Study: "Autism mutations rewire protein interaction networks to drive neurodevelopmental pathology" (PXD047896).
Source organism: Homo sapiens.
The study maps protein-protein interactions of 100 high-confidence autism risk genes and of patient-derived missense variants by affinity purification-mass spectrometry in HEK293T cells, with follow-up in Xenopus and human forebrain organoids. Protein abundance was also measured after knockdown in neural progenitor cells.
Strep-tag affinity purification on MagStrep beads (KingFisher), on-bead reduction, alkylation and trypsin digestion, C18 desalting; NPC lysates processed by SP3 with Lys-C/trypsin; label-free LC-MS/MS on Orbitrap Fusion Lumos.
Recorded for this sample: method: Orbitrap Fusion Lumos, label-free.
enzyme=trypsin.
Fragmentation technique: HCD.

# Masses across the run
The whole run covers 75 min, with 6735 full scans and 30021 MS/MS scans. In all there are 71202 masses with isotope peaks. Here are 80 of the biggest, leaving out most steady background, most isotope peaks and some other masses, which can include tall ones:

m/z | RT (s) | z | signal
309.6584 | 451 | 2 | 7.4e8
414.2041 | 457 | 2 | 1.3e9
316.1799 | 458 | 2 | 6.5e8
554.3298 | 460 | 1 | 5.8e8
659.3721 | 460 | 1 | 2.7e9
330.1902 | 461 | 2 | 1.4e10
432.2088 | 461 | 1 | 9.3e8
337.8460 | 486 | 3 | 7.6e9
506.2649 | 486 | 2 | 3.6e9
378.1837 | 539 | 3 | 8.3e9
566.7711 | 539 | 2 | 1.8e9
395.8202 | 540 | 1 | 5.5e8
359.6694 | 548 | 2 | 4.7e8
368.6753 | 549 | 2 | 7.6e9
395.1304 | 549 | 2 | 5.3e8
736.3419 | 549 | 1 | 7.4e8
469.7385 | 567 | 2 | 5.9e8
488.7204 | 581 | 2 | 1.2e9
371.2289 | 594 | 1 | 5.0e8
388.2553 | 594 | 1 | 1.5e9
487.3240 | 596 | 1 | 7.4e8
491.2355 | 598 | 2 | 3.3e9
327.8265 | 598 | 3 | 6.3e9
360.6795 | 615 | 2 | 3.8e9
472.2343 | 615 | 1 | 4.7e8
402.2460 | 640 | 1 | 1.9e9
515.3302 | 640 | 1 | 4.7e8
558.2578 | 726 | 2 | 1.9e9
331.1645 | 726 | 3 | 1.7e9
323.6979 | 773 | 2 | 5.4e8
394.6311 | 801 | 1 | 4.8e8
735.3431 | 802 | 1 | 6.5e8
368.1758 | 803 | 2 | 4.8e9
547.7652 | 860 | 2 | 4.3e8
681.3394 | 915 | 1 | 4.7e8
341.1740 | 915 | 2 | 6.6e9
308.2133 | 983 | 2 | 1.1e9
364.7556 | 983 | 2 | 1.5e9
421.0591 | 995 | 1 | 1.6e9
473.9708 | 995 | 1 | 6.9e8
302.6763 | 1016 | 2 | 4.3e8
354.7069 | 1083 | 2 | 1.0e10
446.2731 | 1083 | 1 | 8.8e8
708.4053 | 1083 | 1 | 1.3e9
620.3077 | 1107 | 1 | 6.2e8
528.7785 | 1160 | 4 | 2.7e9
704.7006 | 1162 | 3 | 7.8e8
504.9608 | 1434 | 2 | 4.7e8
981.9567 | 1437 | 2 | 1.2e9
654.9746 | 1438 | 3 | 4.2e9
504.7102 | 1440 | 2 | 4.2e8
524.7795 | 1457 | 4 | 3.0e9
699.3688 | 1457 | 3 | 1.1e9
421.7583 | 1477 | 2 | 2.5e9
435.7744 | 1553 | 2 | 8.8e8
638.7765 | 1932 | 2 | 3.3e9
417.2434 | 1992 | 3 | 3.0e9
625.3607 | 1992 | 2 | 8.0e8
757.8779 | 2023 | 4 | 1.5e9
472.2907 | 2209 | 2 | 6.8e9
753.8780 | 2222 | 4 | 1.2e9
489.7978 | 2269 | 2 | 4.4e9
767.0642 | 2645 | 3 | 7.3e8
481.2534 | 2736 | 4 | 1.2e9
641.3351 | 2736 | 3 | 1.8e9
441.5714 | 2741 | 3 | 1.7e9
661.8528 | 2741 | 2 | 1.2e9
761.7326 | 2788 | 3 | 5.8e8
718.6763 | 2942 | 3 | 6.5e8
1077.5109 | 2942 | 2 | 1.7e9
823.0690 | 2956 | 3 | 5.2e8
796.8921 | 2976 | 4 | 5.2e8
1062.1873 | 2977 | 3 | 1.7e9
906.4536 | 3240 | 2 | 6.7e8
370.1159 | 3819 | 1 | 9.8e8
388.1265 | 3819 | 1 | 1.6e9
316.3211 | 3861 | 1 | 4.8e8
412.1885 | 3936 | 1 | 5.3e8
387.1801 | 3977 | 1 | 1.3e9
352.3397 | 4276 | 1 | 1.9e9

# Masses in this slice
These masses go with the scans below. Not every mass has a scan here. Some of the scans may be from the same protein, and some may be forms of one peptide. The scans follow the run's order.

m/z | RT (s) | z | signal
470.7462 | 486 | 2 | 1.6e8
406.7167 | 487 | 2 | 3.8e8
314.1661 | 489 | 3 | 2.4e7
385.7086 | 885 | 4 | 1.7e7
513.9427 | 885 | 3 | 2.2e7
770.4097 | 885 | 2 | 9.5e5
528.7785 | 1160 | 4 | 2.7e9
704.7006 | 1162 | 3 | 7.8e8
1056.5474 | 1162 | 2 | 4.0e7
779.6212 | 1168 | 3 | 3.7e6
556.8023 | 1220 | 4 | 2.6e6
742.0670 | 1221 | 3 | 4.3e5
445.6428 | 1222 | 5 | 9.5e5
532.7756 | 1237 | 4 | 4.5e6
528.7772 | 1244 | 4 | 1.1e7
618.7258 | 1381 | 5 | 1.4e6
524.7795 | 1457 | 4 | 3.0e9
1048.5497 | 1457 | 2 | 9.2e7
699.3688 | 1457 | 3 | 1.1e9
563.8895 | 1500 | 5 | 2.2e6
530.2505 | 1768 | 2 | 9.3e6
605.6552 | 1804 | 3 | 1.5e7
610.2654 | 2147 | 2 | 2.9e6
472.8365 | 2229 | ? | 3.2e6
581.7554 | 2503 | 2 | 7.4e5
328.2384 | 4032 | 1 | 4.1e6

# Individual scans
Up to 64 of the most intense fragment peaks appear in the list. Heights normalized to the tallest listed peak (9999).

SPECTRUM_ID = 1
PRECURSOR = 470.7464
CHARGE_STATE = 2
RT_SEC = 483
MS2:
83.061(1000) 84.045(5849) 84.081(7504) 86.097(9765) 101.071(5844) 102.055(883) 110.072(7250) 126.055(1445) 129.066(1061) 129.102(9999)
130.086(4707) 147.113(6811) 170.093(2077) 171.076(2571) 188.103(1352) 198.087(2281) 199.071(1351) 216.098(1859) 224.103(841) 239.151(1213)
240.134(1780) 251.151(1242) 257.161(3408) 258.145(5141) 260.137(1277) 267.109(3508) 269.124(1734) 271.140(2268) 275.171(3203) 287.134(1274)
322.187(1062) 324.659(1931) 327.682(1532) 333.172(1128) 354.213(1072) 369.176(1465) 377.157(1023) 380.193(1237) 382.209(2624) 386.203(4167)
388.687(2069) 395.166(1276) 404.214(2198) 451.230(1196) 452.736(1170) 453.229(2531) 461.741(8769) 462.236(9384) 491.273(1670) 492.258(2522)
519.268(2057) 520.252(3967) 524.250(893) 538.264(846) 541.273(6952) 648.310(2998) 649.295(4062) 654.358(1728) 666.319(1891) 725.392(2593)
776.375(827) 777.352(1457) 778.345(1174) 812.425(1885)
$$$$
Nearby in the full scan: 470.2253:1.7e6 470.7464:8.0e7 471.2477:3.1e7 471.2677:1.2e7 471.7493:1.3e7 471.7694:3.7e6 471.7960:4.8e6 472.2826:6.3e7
Possible peptides: {"QSALHEQK": 0.99}
Protein: CUGBP Elav-like family member 4 (CELF4, Q9BZC1) (or a close relative)
Labelled peaks:
84.045,E-H2O immonium
84.081,K-NH3 immonium
86.097,L/I immonium
101.071,a1
102.055,E immonium
110.072,H immonium
129.102,y1-H2O
130.086,y1-NH3
147.113,y1
188.103,a2
198.087,b2-H2O
199.071,b2-NH3
216.098,b2
251.151,int. LH
257.161,y2-H2O
258.145,y2-NH3
260.137,b5-H2O^2
267.109,int. HE
269.124,b3-H2O
271.140,y4^2
275.171,y2
287.134,b3
322.187,int. ALH
324.659,b6-H2O^2
327.682,y5^2
377.157,int. HEQ-H2O
380.193,int. LHE
382.209,b4-H2O
386.203,y3-H2O
388.687,b7-H2O^2
395.166,int. HEQ
404.214,y3
451.230,int. ALHE
461.741,prec-H2O^2
462.236,prec-NH3^2
519.268,b5-H2O
520.252,b5-NH3
524.250,y4-NH3
541.273,y4
648.310,b6-H2O
649.295,b6-NH3
654.358,y5
666.319,b6
725.392,y6
776.375,b7-H2O
777.352,b7-NH3
812.425,y7

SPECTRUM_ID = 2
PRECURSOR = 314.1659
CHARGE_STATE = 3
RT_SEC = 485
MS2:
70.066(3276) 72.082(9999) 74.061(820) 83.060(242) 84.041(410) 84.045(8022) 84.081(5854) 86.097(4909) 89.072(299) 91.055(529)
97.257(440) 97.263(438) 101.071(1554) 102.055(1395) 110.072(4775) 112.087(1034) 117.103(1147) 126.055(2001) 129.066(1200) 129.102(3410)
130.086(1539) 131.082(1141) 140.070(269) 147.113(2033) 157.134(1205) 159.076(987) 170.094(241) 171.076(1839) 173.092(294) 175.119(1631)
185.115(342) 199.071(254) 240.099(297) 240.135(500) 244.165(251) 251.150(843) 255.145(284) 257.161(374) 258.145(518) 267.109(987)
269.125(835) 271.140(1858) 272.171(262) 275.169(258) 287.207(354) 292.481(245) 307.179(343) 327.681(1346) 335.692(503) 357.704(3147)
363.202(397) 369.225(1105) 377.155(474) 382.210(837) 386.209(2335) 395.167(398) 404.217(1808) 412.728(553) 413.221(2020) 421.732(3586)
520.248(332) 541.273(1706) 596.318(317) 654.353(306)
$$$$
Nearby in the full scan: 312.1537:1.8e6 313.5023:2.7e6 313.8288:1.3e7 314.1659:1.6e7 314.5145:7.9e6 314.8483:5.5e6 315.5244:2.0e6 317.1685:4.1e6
Same neutral mass as scan 1, in a different charge state and at about the same time. Shared peaks include that scan's y1, y2, y3, y4, y4^2, y5 and y5^2.
Possible peptides: {"QSALHEQK": 0.99}
Protein: CUGBP Elav-like family member 4 (CELF4, Q9BZC1) (or a close relative)
Labelled peaks:
74.061,y1^2
84.045,E-H2O immonium
84.081,K-NH3 immonium
86.097,L/I immonium
101.071,a1
102.055,E immonium
110.072,H immonium
129.102,y1-H2O
130.086,y1-NH3
147.113,y1
199.071,b2-NH3
257.161,y2-H2O
258.145,y2-NH3
269.125,b3-H2O
271.140,y4^2
275.169,y2
327.681,y5^2
363.202,y6^2
377.155,int. HEQ-H2O
382.210,b4-H2O
386.209,y3-H2O
395.167,int. HEQ
404.217,y3
520.248,b5-NH3
541.273,y4
654.353,y5

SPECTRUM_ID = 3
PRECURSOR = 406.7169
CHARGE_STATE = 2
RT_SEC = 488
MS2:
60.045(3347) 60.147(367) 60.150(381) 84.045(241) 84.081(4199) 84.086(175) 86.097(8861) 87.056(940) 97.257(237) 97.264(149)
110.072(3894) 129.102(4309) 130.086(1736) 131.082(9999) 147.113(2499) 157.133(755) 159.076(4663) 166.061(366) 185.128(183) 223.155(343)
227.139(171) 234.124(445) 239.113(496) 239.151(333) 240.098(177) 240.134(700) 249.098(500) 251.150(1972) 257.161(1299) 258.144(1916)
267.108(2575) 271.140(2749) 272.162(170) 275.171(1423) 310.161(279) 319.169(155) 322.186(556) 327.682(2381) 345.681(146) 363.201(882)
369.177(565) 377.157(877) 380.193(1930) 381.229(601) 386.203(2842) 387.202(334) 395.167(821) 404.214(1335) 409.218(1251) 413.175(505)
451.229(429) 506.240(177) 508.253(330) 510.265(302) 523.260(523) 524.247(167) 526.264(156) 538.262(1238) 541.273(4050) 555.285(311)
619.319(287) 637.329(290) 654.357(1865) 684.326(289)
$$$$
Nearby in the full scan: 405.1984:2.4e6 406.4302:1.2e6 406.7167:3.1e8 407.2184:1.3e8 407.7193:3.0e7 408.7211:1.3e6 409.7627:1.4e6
Relative to scan 2, this peptide measures about 128.06 Da lighter. The two peak together, so the shorter may have broken off the longer in the ion source. Recurring here: scan 2's y1, y2, y3, y4, y4^2, y5, y5^2 and y6^2.
Possible peptides: {"SALHEQK": 0.99}
Protein: CUGBP Elav-like family member 4 (CELF4, Q9BZC1) (or a close relative)
Labelled peaks:
60.045,a1
84.045,E-H2O immonium
84.081,K-NH3 immonium
86.097,L/I immonium
110.072,H immonium
129.102,y1-H2O
130.086,y1-NH3
131.082,a2
147.113,y1
157.133,int. AL-CO
159.076,b2
185.128,int. AL
223.155,int. LH-CO
239.113,int. HE-CO
249.098,int. HE-H2O
251.150,int. LH
257.161,y2-H2O
258.144,y2-NH3
267.108,int. HE
271.140,y4^2
272.162,b3
275.171,y2
319.169,y5-NH3^2
322.186,int. ALH
327.682,y5^2
363.201,y6^2
377.157,int. HEQ-H2O
380.193,int. LHE
386.203,y3-H2O
395.167,int. HEQ
404.214,y3
409.218,b4
451.229,int. ALHE
508.253,int. LHEQ
510.265,a5
523.260,y4-H2O
524.247,y4-NH3
538.262,b5
541.273,y4
637.329,y5-NH3
654.357,y5

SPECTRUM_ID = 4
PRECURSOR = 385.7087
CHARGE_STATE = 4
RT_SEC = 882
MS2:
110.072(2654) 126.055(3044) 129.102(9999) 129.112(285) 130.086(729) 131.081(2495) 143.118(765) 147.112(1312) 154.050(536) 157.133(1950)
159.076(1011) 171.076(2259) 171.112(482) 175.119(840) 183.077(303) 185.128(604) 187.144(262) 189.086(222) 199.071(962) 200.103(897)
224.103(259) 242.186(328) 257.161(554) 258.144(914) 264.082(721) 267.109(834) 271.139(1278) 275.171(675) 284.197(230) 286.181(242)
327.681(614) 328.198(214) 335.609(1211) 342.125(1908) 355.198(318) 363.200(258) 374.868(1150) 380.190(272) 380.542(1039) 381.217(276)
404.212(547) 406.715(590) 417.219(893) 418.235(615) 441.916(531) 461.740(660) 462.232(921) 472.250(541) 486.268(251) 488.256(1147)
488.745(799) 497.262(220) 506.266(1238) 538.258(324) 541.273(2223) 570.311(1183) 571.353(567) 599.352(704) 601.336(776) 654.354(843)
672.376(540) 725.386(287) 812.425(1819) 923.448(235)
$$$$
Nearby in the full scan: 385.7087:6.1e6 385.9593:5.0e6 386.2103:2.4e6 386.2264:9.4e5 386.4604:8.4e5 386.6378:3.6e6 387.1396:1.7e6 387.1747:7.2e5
Compared with scan 1, this peptide measures about 599.33 Da heavier. The peaks in common include that scan's y2, y3, y4, y4^2, y5, y5^2, y6 and y7.
Possible peptides: {"ESALKAQSALHEQK": 0.99}
Protein: CUGBP Elav-like family member 4 (CELF4, Q9BZC1)
Labelled peaks:
110.072,H immonium
129.102,y1-H2O
130.086,y1-NH3
147.112,y1
189.086,a2
199.071,b2-H2O
257.161,y2-H2O
258.144,y2-NH3
271.139,y4^2
275.171,y2
327.681,y5^2
328.198,int. KAQ
363.200,y6^2
380.190,int. LHE
380.542,y10^3
404.212,y3
406.715,y7^2
418.235,y11^3
441.916,y12^3
461.740,y8-H2O^2
462.232,y8-NH3^2
497.262,y9-H2O^2
506.266,y9^2
541.273,y4
570.311,y10^2
654.354,y5
725.386,y6
812.425,y7
923.448,y8-NH3
Probable co-eluting peptide: VAIAGAGGR/2 at m/z 386.23, with b2 171.112, y1 175.119, b3 284.197, y5 417.219, y6 488.256, y7 601.336, y8 672.376

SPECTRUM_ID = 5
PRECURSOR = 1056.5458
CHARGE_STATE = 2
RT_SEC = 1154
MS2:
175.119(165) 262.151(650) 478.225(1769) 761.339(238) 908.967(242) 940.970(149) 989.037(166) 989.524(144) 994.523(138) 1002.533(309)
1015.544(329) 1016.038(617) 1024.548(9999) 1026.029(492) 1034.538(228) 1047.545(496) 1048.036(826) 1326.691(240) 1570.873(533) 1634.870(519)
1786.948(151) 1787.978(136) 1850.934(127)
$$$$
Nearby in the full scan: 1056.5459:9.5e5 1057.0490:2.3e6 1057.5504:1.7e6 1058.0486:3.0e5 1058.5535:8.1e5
Possible peptides: {"TLPGM(+15.99)NRPIQVKPADSESR": 0.90}
Protein: CUGBP Elav-like family member 4 (CELF4, Q9BZC1) (or a close relative)
Labelled peaks:
175.119,y1
262.151,y2
478.225,y4
761.339,y7
940.970,y17-NH3^2
1024.548,prec-CH4SO^2
1047.545,prec-H2O^2
1048.036,prec-NH3^2
1326.691,y12
1570.873,b15-CH4SO
1634.870,b15
1786.948,b17-CH4SO
1850.934,b17

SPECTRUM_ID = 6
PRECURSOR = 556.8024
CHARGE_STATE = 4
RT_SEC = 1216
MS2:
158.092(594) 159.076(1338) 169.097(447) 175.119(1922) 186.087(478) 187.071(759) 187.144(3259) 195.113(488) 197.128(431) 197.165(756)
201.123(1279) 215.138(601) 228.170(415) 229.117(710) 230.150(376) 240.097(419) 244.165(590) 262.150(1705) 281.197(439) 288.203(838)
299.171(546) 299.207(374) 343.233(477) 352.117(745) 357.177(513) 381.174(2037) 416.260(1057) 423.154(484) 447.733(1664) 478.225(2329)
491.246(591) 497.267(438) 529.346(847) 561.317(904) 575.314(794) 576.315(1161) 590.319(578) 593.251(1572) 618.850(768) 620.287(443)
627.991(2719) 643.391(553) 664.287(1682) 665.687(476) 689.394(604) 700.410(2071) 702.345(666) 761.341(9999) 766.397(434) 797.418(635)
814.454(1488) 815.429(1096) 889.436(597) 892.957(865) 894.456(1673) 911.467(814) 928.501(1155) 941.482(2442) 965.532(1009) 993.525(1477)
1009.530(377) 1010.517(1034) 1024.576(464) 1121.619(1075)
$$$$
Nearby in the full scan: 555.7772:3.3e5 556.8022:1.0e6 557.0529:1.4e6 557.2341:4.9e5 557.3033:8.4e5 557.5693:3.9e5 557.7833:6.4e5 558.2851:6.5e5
Relative to scan 5, the neutral mass is about 112.10 Da heavier. Shared peaks include that scan's y1, y2, y4 and y7.
Possible peptides: {"KTLPGMNRPIQVKPADSESR": 0.99}
Protein: CUGBP Elav-like family member 4 (CELF4, Q9BZC1) (or a close relative)
Labelled peaks:
158.092,y1-NH3
159.076,int. AD-CO
169.097,int. PA
175.119,y1
187.071,int. AD
187.144,int. TL-CO
197.128,int. TL-H2O
215.138,int. TL
228.170,int. VK
230.150,b2
262.150,y2
343.233,b3
381.174,y7^2
478.225,y4
593.251,y5
618.850,b11^2
627.991,y17^3
664.287,y6
665.687,y18^3
761.341,y7
889.436,y8
892.957,y16^2
941.482,y17^2

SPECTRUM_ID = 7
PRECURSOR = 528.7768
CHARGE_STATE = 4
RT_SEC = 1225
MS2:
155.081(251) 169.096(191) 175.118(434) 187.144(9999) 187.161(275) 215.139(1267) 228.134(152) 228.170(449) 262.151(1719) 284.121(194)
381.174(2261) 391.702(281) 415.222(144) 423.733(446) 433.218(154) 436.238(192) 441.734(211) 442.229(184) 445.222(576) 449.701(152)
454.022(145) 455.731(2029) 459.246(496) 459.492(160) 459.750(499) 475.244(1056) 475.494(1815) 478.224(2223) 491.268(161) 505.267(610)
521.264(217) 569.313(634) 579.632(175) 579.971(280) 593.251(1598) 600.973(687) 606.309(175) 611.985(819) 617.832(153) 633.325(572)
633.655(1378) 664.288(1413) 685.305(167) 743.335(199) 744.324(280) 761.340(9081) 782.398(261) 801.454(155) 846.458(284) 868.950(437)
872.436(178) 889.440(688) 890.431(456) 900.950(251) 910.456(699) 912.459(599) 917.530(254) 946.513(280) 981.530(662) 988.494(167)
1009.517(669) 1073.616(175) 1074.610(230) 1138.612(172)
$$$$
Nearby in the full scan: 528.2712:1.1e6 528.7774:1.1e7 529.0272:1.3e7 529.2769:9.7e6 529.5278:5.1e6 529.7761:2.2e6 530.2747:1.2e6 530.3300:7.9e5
The same neutral mass as scan 5, in a different charge state. Recurring here: scan 5's y1, y2, y4 and y7.
Possible peptides: {"TLPGM(+15.99)NRPIQVKPADSESR": 0.99}
Protein: CUGBP Elav-like family member 4 (CELF4, Q9BZC1) (or a close relative)
Labelled peaks:
155.081,int. PG
169.096,int. PA
175.118,y1
187.144,a2
215.139,b2
228.134,int. QV
228.170,int. VK
262.151,y2
284.121,int. PAD
381.174,y7^2
433.218,b8-H2O^2
442.229,b8^2
445.222,y8^2
475.244,y17^4
475.494,y17^4 isotope
478.224,y4
593.251,y5
600.973,y16^3
633.325,y17^3
664.288,y6
743.335,y7-H2O
761.340,y7
868.950,y16-CH4SO^2
872.436,y15^2
889.440,y8
900.950,y16^2
988.494,y9

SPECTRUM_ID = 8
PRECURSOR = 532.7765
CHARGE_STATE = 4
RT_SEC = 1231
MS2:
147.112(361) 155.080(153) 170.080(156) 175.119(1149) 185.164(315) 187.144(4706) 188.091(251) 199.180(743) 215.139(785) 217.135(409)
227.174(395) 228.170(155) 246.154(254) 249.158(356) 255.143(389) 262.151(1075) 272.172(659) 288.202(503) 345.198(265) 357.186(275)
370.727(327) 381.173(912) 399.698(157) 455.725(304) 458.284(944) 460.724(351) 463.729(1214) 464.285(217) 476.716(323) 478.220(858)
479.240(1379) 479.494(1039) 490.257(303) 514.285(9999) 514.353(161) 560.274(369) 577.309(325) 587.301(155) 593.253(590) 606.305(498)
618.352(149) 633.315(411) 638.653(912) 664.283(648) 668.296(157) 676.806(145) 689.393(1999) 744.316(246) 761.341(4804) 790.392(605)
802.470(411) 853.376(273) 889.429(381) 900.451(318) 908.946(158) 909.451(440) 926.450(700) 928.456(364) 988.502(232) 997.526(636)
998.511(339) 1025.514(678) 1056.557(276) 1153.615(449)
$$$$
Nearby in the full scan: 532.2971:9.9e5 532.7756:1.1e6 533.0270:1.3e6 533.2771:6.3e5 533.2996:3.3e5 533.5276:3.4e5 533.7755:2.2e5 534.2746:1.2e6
Compared with scan 7, the neutral mass is about 16.00 Da heavier. Recurring here: that scan's y2, y4, y5, y6, y7, y7^2, y8 and y9. Moved by the same mass, divided by the ion's charge: scan 7's y17^3 to 638.653, y17^4 to 479.240.
Possible peptides: {"TLP(+15.99)GM(+15.99)NRPIQVKPADSESR": 0.55, "TLPGM(+15.99)NRP(+15.99)IQVKPADSESR": 0.15}
Protein: CUGBP Elav-like family member 4 (CELF4, Q9BZC1) (or a close relative), if the peptide is right
Labelled peaks (top candidate):
175.119,y1
187.144,a2
215.139,b2
262.151,y2
381.173,y7^2
478.220,y4
479.240,y17^4
479.494,y17^4 isotope
593.253,y5
638.653,y17^3
664.283,y6
744.316,y7-NH3
761.341,y7
889.429,y8
988.502,y9

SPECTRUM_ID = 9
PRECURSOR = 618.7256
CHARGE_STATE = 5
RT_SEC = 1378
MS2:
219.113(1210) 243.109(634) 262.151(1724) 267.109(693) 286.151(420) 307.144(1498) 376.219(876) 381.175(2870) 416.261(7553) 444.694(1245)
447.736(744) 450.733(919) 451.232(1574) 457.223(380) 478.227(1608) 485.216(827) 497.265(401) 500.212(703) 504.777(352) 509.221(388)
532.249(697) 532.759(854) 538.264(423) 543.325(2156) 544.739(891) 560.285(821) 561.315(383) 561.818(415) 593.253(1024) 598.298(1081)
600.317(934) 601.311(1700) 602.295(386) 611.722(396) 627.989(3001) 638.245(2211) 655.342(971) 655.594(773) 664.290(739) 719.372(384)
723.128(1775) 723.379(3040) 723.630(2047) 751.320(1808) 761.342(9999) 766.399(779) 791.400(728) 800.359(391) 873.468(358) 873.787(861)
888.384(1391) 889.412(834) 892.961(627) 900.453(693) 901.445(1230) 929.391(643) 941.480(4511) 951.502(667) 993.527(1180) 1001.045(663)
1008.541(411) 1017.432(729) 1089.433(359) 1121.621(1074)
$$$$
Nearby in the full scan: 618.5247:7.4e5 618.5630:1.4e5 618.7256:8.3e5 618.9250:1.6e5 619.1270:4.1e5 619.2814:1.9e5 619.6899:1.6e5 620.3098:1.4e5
Possible peptides: {"AQSALHEQKTLPGMNRPIQVKPADSESR selected as M+1": 0.90}
Protein: CUGBP Elav-like family member 4 (CELF4, Q9BZC1) (or a close relative)
Labelled peaks:
262.151,y2
381.175,y7^2
451.232,int. ALHE
478.227,y4
497.265,b9^2
593.253,y5
627.989,y17^3
655.342,y12-NH3^2
664.290,y6
761.342,y7
873.468,y23^3
892.961,y16^2
941.480,y17^2
993.527,b9

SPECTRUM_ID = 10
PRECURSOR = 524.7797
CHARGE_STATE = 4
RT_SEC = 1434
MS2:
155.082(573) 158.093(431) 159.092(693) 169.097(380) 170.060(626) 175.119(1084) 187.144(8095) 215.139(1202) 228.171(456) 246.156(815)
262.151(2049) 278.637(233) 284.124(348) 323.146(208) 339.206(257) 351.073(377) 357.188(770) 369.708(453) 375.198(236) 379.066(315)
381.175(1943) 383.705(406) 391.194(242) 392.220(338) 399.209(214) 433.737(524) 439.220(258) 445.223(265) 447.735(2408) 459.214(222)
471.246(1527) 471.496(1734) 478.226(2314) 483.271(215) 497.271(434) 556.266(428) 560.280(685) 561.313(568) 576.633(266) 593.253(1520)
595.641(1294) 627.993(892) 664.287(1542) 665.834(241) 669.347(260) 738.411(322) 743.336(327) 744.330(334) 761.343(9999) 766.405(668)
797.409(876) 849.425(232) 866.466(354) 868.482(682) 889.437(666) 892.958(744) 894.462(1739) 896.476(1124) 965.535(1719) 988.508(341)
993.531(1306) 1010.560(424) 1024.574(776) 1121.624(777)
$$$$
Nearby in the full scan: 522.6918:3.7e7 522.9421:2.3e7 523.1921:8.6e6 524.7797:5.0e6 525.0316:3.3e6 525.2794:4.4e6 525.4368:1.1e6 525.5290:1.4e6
Against scan 5, the neutral mass is about 15.99 Da lighter. Shared peaks include scan 5's y1, y2, y4 and y7.
Possible peptides: {"TLPGMNRPIQVKPADSESR": 0.99}
Protein: CUGBP Elav-like family member 4 (CELF4, Q9BZC1) (or a close relative)
Labelled peaks:
155.082,int. PG
158.093,y1-NH3
169.097,int. PA
175.119,y1
187.144,a2
215.139,b2
228.171,int. VK
262.151,y2
284.124,int. PAD
339.206,int. PIQ
381.175,y7^2
391.194,y3
399.209,int. LPGM
445.223,y8^2
459.214,int. GMNR
471.246,y17^4
471.496,y17^4 isotope
478.226,y4
556.266,int. PGMNR
576.633,y15^3
593.253,y5
595.641,y16^3
627.993,y17^3
664.287,y6
743.336,y7-H2O
761.343,y7
889.437,y8
892.958,y16^2
988.508,y9

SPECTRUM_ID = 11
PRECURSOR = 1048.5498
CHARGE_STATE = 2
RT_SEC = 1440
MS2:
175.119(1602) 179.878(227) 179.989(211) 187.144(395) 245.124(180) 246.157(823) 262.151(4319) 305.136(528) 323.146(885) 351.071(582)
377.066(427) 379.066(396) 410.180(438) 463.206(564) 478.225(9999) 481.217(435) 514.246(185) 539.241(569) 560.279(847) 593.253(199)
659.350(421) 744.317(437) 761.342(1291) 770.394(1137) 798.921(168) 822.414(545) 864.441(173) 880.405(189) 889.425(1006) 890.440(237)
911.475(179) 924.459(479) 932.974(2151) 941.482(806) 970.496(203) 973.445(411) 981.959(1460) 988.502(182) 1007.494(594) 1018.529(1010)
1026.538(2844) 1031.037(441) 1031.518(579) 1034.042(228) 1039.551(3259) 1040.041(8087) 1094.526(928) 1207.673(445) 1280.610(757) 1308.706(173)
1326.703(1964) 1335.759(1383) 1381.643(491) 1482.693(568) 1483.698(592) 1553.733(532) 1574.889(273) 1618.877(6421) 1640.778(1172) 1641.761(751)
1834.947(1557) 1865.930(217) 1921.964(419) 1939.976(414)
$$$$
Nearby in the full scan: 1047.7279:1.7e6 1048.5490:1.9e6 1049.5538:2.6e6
Same neutral mass as scan 10, in a different charge state and at about the same time. Shared peaks include that scan's y1, y2, y4, y5, y7, y8 and y9.
Possible peptides: {"TLPGMNRPIQVKPADSESR": 0.99}
Protein: CUGBP Elav-like family member 4 (CELF4, Q9BZC1) (or a close relative)
Labelled peaks:
175.119,y1
187.144,a2
245.124,y2-NH3
262.151,y2
478.225,y4
593.253,y5
744.317,y7-NH3
761.342,y7
770.394,b7
798.921,y14^2
864.441,y15^2
889.425,y8
932.974,y17-NH3^2
941.482,y17^2
970.496,y9-H2O
988.502,y9
1039.551,prec-H2O^2
1040.041,prec-NH3^2
1207.673,b11
1308.706,y12-H2O
1326.703,y12
1335.759,b12
1618.877,b15
1834.947,b17
1921.964,b18

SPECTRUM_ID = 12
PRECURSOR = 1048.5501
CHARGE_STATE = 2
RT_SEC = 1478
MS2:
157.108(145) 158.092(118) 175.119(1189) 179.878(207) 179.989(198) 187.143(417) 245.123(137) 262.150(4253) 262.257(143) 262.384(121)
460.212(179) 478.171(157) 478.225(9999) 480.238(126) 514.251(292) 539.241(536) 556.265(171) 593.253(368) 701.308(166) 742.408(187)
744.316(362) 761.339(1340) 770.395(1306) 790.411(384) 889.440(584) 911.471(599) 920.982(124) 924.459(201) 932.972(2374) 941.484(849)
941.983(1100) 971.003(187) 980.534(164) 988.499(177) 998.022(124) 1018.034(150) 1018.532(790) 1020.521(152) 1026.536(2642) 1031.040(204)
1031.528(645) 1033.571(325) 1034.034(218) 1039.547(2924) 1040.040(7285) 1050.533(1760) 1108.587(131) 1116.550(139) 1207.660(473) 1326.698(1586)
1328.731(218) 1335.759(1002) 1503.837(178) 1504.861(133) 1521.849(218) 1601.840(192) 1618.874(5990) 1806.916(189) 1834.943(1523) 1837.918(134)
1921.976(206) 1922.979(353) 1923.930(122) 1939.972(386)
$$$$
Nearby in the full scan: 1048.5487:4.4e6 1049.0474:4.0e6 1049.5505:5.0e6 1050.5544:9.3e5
Same precursor as scan 11. Shared peaks include that scan's y2, y4, y5, y7, y8, y9, y12 and y17^2.
Possible peptides: {"TLPGMNRPIQVKPADSESR": 0.99}
Protein: CUGBP Elav-like family member 4 (CELF4, Q9BZC1) (or a close relative)
Labelled peaks:
157.108,y1-H2O
158.092,y1-NH3
175.119,y1
187.143,a2
245.123,y2-NH3
262.150,y2
460.212,y4-H2O
478.225,y4
556.265,int. PGMNR
593.253,y5
744.316,y7-NH3
761.339,y7
770.395,b7
790.411,y14-NH3^2
889.440,y8
932.972,y17-NH3^2
941.484,y17^2
941.983,y17^2 isotope
980.534,b9
988.499,y9
998.022,y18^2
1039.547,prec-H2O^2
1040.040,prec-NH3^2
1108.587,b10
1116.550,y10
1207.660,b11
1326.698,y12
1335.759,b12
1503.837,b14
1601.840,b15-NH3
1618.874,b15
1834.943,b17
1921.976,b18
1922.979,b18 isotope

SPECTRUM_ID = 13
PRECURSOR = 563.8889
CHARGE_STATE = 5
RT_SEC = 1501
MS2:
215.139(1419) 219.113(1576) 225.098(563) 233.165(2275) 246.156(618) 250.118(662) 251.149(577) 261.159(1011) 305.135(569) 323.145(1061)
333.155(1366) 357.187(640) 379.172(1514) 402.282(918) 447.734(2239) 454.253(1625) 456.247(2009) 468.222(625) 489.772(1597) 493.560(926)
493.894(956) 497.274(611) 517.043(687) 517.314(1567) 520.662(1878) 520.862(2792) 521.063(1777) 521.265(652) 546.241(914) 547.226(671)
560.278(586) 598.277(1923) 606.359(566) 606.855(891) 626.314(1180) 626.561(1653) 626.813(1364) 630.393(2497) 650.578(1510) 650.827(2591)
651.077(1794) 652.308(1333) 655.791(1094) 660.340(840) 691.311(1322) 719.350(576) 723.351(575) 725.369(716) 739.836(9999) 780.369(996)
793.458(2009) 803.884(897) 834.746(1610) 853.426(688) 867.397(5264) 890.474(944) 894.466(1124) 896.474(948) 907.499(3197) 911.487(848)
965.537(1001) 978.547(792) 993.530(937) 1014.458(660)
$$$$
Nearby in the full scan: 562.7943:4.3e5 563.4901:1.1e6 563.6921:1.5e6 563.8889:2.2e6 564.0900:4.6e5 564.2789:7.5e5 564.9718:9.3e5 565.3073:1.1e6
Possible peptides: {"TLPGMNRPIQVKPADSESRGGSSC(+57.02)LR selected as M+2": 0.80, "TLPGMN(+0.98)RPIQVKPADSESRGGSSC(+57.02)LR selected as M+1": 0.05}
Protein: CUGBP Elav-like family member 4 (CELF4, Q9BZC1)
Labelled peaks (top candidate):
215.139,b2
493.560,y14^3
493.894,y14^3 isotope
520.662,y24^5
520.862,y24^5 isotope
521.063,y24^5 2nd isotope
521.265,y24^5 3rd isotope
598.277,y11^2
655.791,y12^2
691.311,y13^2
739.836,y14^2
803.884,y15^2
834.746,y23^3

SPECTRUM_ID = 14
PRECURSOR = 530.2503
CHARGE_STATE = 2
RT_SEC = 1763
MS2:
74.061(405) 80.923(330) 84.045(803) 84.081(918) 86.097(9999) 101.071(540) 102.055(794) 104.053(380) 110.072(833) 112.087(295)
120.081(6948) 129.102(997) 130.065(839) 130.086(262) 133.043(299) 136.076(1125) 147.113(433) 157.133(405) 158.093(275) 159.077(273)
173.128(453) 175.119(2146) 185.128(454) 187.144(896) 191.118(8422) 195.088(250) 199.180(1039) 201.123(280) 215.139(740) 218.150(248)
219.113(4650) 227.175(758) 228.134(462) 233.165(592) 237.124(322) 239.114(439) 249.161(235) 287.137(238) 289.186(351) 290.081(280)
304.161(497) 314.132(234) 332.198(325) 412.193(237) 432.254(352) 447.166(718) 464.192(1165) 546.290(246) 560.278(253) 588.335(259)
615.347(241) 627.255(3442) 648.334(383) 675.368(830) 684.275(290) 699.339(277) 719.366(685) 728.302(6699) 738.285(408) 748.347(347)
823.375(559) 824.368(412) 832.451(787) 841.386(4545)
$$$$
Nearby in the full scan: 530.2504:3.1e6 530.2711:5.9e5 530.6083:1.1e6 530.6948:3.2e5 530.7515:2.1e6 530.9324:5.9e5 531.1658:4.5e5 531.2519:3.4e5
Possible peptides: {"AFLTYC(+57.02)ER": 0.99}
Protein: CUGBP Elav-like family member 4 (CELF4, Q9BZC1)
Labelled peaks:
74.061,T immonium
84.045,E-H2O immonium
86.097,L/I immonium
102.055,E immonium
112.087,R-NH3 immonium
120.081,F immonium
133.043,C(cam) immonium
136.076,Y immonium
158.093,y1-NH3
175.119,y1
187.144,int. LT-CO
191.118,a2
215.139,int. LT
219.113,b2
287.137,y2-NH3
290.081,int. C(+57.02)E
304.161,y2
314.132,y4^2
332.198,b3
412.193,y6-H2O^2
447.166,y3-NH3
464.192,y3
627.255,y4
728.302,y5
823.375,y6-H2O
824.368,y6-NH3
841.386,y6

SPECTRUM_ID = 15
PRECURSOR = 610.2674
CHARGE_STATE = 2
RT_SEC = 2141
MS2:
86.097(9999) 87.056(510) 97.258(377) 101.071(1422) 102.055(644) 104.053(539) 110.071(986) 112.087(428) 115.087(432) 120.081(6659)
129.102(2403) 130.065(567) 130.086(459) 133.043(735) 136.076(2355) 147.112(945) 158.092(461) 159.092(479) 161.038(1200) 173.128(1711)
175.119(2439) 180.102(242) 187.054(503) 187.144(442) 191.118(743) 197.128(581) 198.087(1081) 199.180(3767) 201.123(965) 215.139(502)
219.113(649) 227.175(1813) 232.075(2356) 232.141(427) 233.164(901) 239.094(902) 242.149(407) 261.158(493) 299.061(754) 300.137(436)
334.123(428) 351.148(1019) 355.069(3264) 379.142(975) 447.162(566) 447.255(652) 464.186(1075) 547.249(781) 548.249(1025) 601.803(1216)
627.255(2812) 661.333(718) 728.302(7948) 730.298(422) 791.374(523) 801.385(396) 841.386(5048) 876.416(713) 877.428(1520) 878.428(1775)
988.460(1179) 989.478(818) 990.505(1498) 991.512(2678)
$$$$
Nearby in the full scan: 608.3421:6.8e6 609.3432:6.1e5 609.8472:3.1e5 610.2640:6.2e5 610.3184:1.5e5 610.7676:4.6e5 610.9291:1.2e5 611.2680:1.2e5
Against scan 14, this peptide measures about 160.03 Da heavier. Shared peaks include that scan's y1, y4, y5 and y6. Shifted by that mass: scan 14's b2 to 379.142 (b3 here).
Possible peptides: {"C(+57.02)AFLTYC(+57.02)ER": 0.99}
Protein: CUGBP Elav-like family member 4 (CELF4, Q9BZC1)
Labelled peaks:
86.097,L/I immonium
102.055,E immonium
112.087,R-NH3 immonium
120.081,F immonium
133.043,a1
136.076,Y immonium
158.092,y1-NH3
175.119,y1
187.144,int. LT-CO
191.118,int. AF-CO
197.128,int. LT-H2O
215.139,int. LT
219.113,int. AF
232.075,b2
233.164,int. FL-CO
261.158,int. FL
351.148,a3
379.142,b3
447.162,y3-NH3
627.255,y4
728.302,y5
841.386,y6
988.460,y7

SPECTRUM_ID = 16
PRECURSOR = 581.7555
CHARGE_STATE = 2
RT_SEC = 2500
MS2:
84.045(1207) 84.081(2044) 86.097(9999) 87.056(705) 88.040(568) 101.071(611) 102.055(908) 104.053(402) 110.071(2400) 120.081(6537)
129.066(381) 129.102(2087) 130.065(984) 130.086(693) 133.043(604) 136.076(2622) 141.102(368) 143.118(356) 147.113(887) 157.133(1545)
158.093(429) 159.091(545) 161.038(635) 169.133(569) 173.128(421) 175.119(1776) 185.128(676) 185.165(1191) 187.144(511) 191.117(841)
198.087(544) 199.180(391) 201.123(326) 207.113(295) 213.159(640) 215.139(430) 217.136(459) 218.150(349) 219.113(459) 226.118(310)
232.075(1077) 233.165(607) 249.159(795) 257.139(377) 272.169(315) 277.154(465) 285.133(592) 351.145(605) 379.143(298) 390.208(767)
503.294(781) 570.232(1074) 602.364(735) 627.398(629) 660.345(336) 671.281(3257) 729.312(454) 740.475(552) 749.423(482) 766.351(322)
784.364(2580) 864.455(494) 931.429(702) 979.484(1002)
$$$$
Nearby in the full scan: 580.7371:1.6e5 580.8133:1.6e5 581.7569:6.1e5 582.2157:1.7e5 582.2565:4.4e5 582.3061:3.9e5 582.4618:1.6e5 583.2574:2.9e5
Compared with scan 15, this peptide measures about 57.02 Da lighter. Shared peaks include scan 15's y1. Moved by the same mass: that scan's y4 to 570.232, y5 to 671.281, y6 to 784.364, y7 to 931.429.
Possible peptides: {"GCAFLTYCER": 0.99}
Protein: CUGBP Elav-like family member 4 (CELF4, Q9BZC1)
Labelled peaks:
84.045,E-H2O immonium
86.097,L/I immonium
102.055,E immonium
120.081,F immonium
133.043,a2
136.076,Y immonium
158.093,y1-NH3
161.038,b2
175.119,y1
187.144,int. LT-CO
191.117,int. AF-CO
215.139,int. LT
219.113,int. AF
232.075,b3
351.145,a4
379.143,b4
570.232,y4
671.281,y5
766.351,y6-H2O
784.364,y6
931.429,y7

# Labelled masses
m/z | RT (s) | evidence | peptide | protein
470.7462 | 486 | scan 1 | QSALHEQK | CELF4 (or a close relative)
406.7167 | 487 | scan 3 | SALHEQK | CELF4 (or a close relative)
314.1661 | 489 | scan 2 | QSALHEQK | CELF4 (or a close relative)
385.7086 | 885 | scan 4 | ESALKAQSALHEQK | CELF4
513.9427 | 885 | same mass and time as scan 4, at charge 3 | ESALKAQSALHEQK | CELF4
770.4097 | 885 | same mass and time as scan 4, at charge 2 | ESALKAQSALHEQK | CELF4
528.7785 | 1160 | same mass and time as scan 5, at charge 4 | TLPGM(+15.99)NRPIQVKPADSESR | CELF4 (or a close relative)
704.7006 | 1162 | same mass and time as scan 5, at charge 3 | TLPGM(+15.99)NRPIQVKPADSESR | CELF4 (or a close relative)
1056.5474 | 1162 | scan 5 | TLPGM(+15.99)NRPIQVKPADSESR | CELF4 (or a close relative)
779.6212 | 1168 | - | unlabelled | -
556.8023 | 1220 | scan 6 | KTLPGMNRPIQVKPADSESR | CELF4 (or a close relative)
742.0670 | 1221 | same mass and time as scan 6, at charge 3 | KTLPGMNRPIQVKPADSESR | CELF4 (or a close relative)
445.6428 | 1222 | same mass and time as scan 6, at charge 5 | KTLPGMNRPIQVKPADSESR | CELF4 (or a close relative)
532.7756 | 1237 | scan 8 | TLP(+15.99)GM(+15.99)NRPIQVKPADSESR (uncertain) | CELF4 (or a close relative), if the peptide is right
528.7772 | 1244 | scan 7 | TLPGM(+15.99)NRPIQVKPADSESR | CELF4 (or a close relative)
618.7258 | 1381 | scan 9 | AQSALHEQKTLPGMNRPIQVKPADSESR selected as M+1 | CELF4 (or a close relative)
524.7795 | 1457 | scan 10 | TLPGMNRPIQVKPADSESR | CELF4 (or a close relative)
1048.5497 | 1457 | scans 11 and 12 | TLPGMNRPIQVKPADSESR | CELF4 (or a close relative)
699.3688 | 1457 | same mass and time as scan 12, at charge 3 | TLPGMNRPIQVKPADSESR | CELF4 (or a close relative)
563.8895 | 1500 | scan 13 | TLPGMNRPIQVKPADSESRGGSSC(+57.02)LR selected as M+2 (uncertain) | CELF4
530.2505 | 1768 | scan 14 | AFLTYC(+57.02)ER | CELF4
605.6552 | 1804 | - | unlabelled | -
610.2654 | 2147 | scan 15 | C(+57.02)AFLTYC(+57.02)ER | CELF4
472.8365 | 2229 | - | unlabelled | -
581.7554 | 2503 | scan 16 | GCAFLTYCER | CELF4
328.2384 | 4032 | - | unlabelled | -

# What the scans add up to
- Scans 1, 2, 3, 4, 5, 6, 7, 9, 10, 11, 12, 13, 14, 15 and 16: 10 peptides of CUGBP Elav-like family member 4 (CELF4, Q9BZC1). These scans cover residues 96-145 of its 486 residues. 5 of the peptides could also come from a close relative. Scan 8 may belong here too.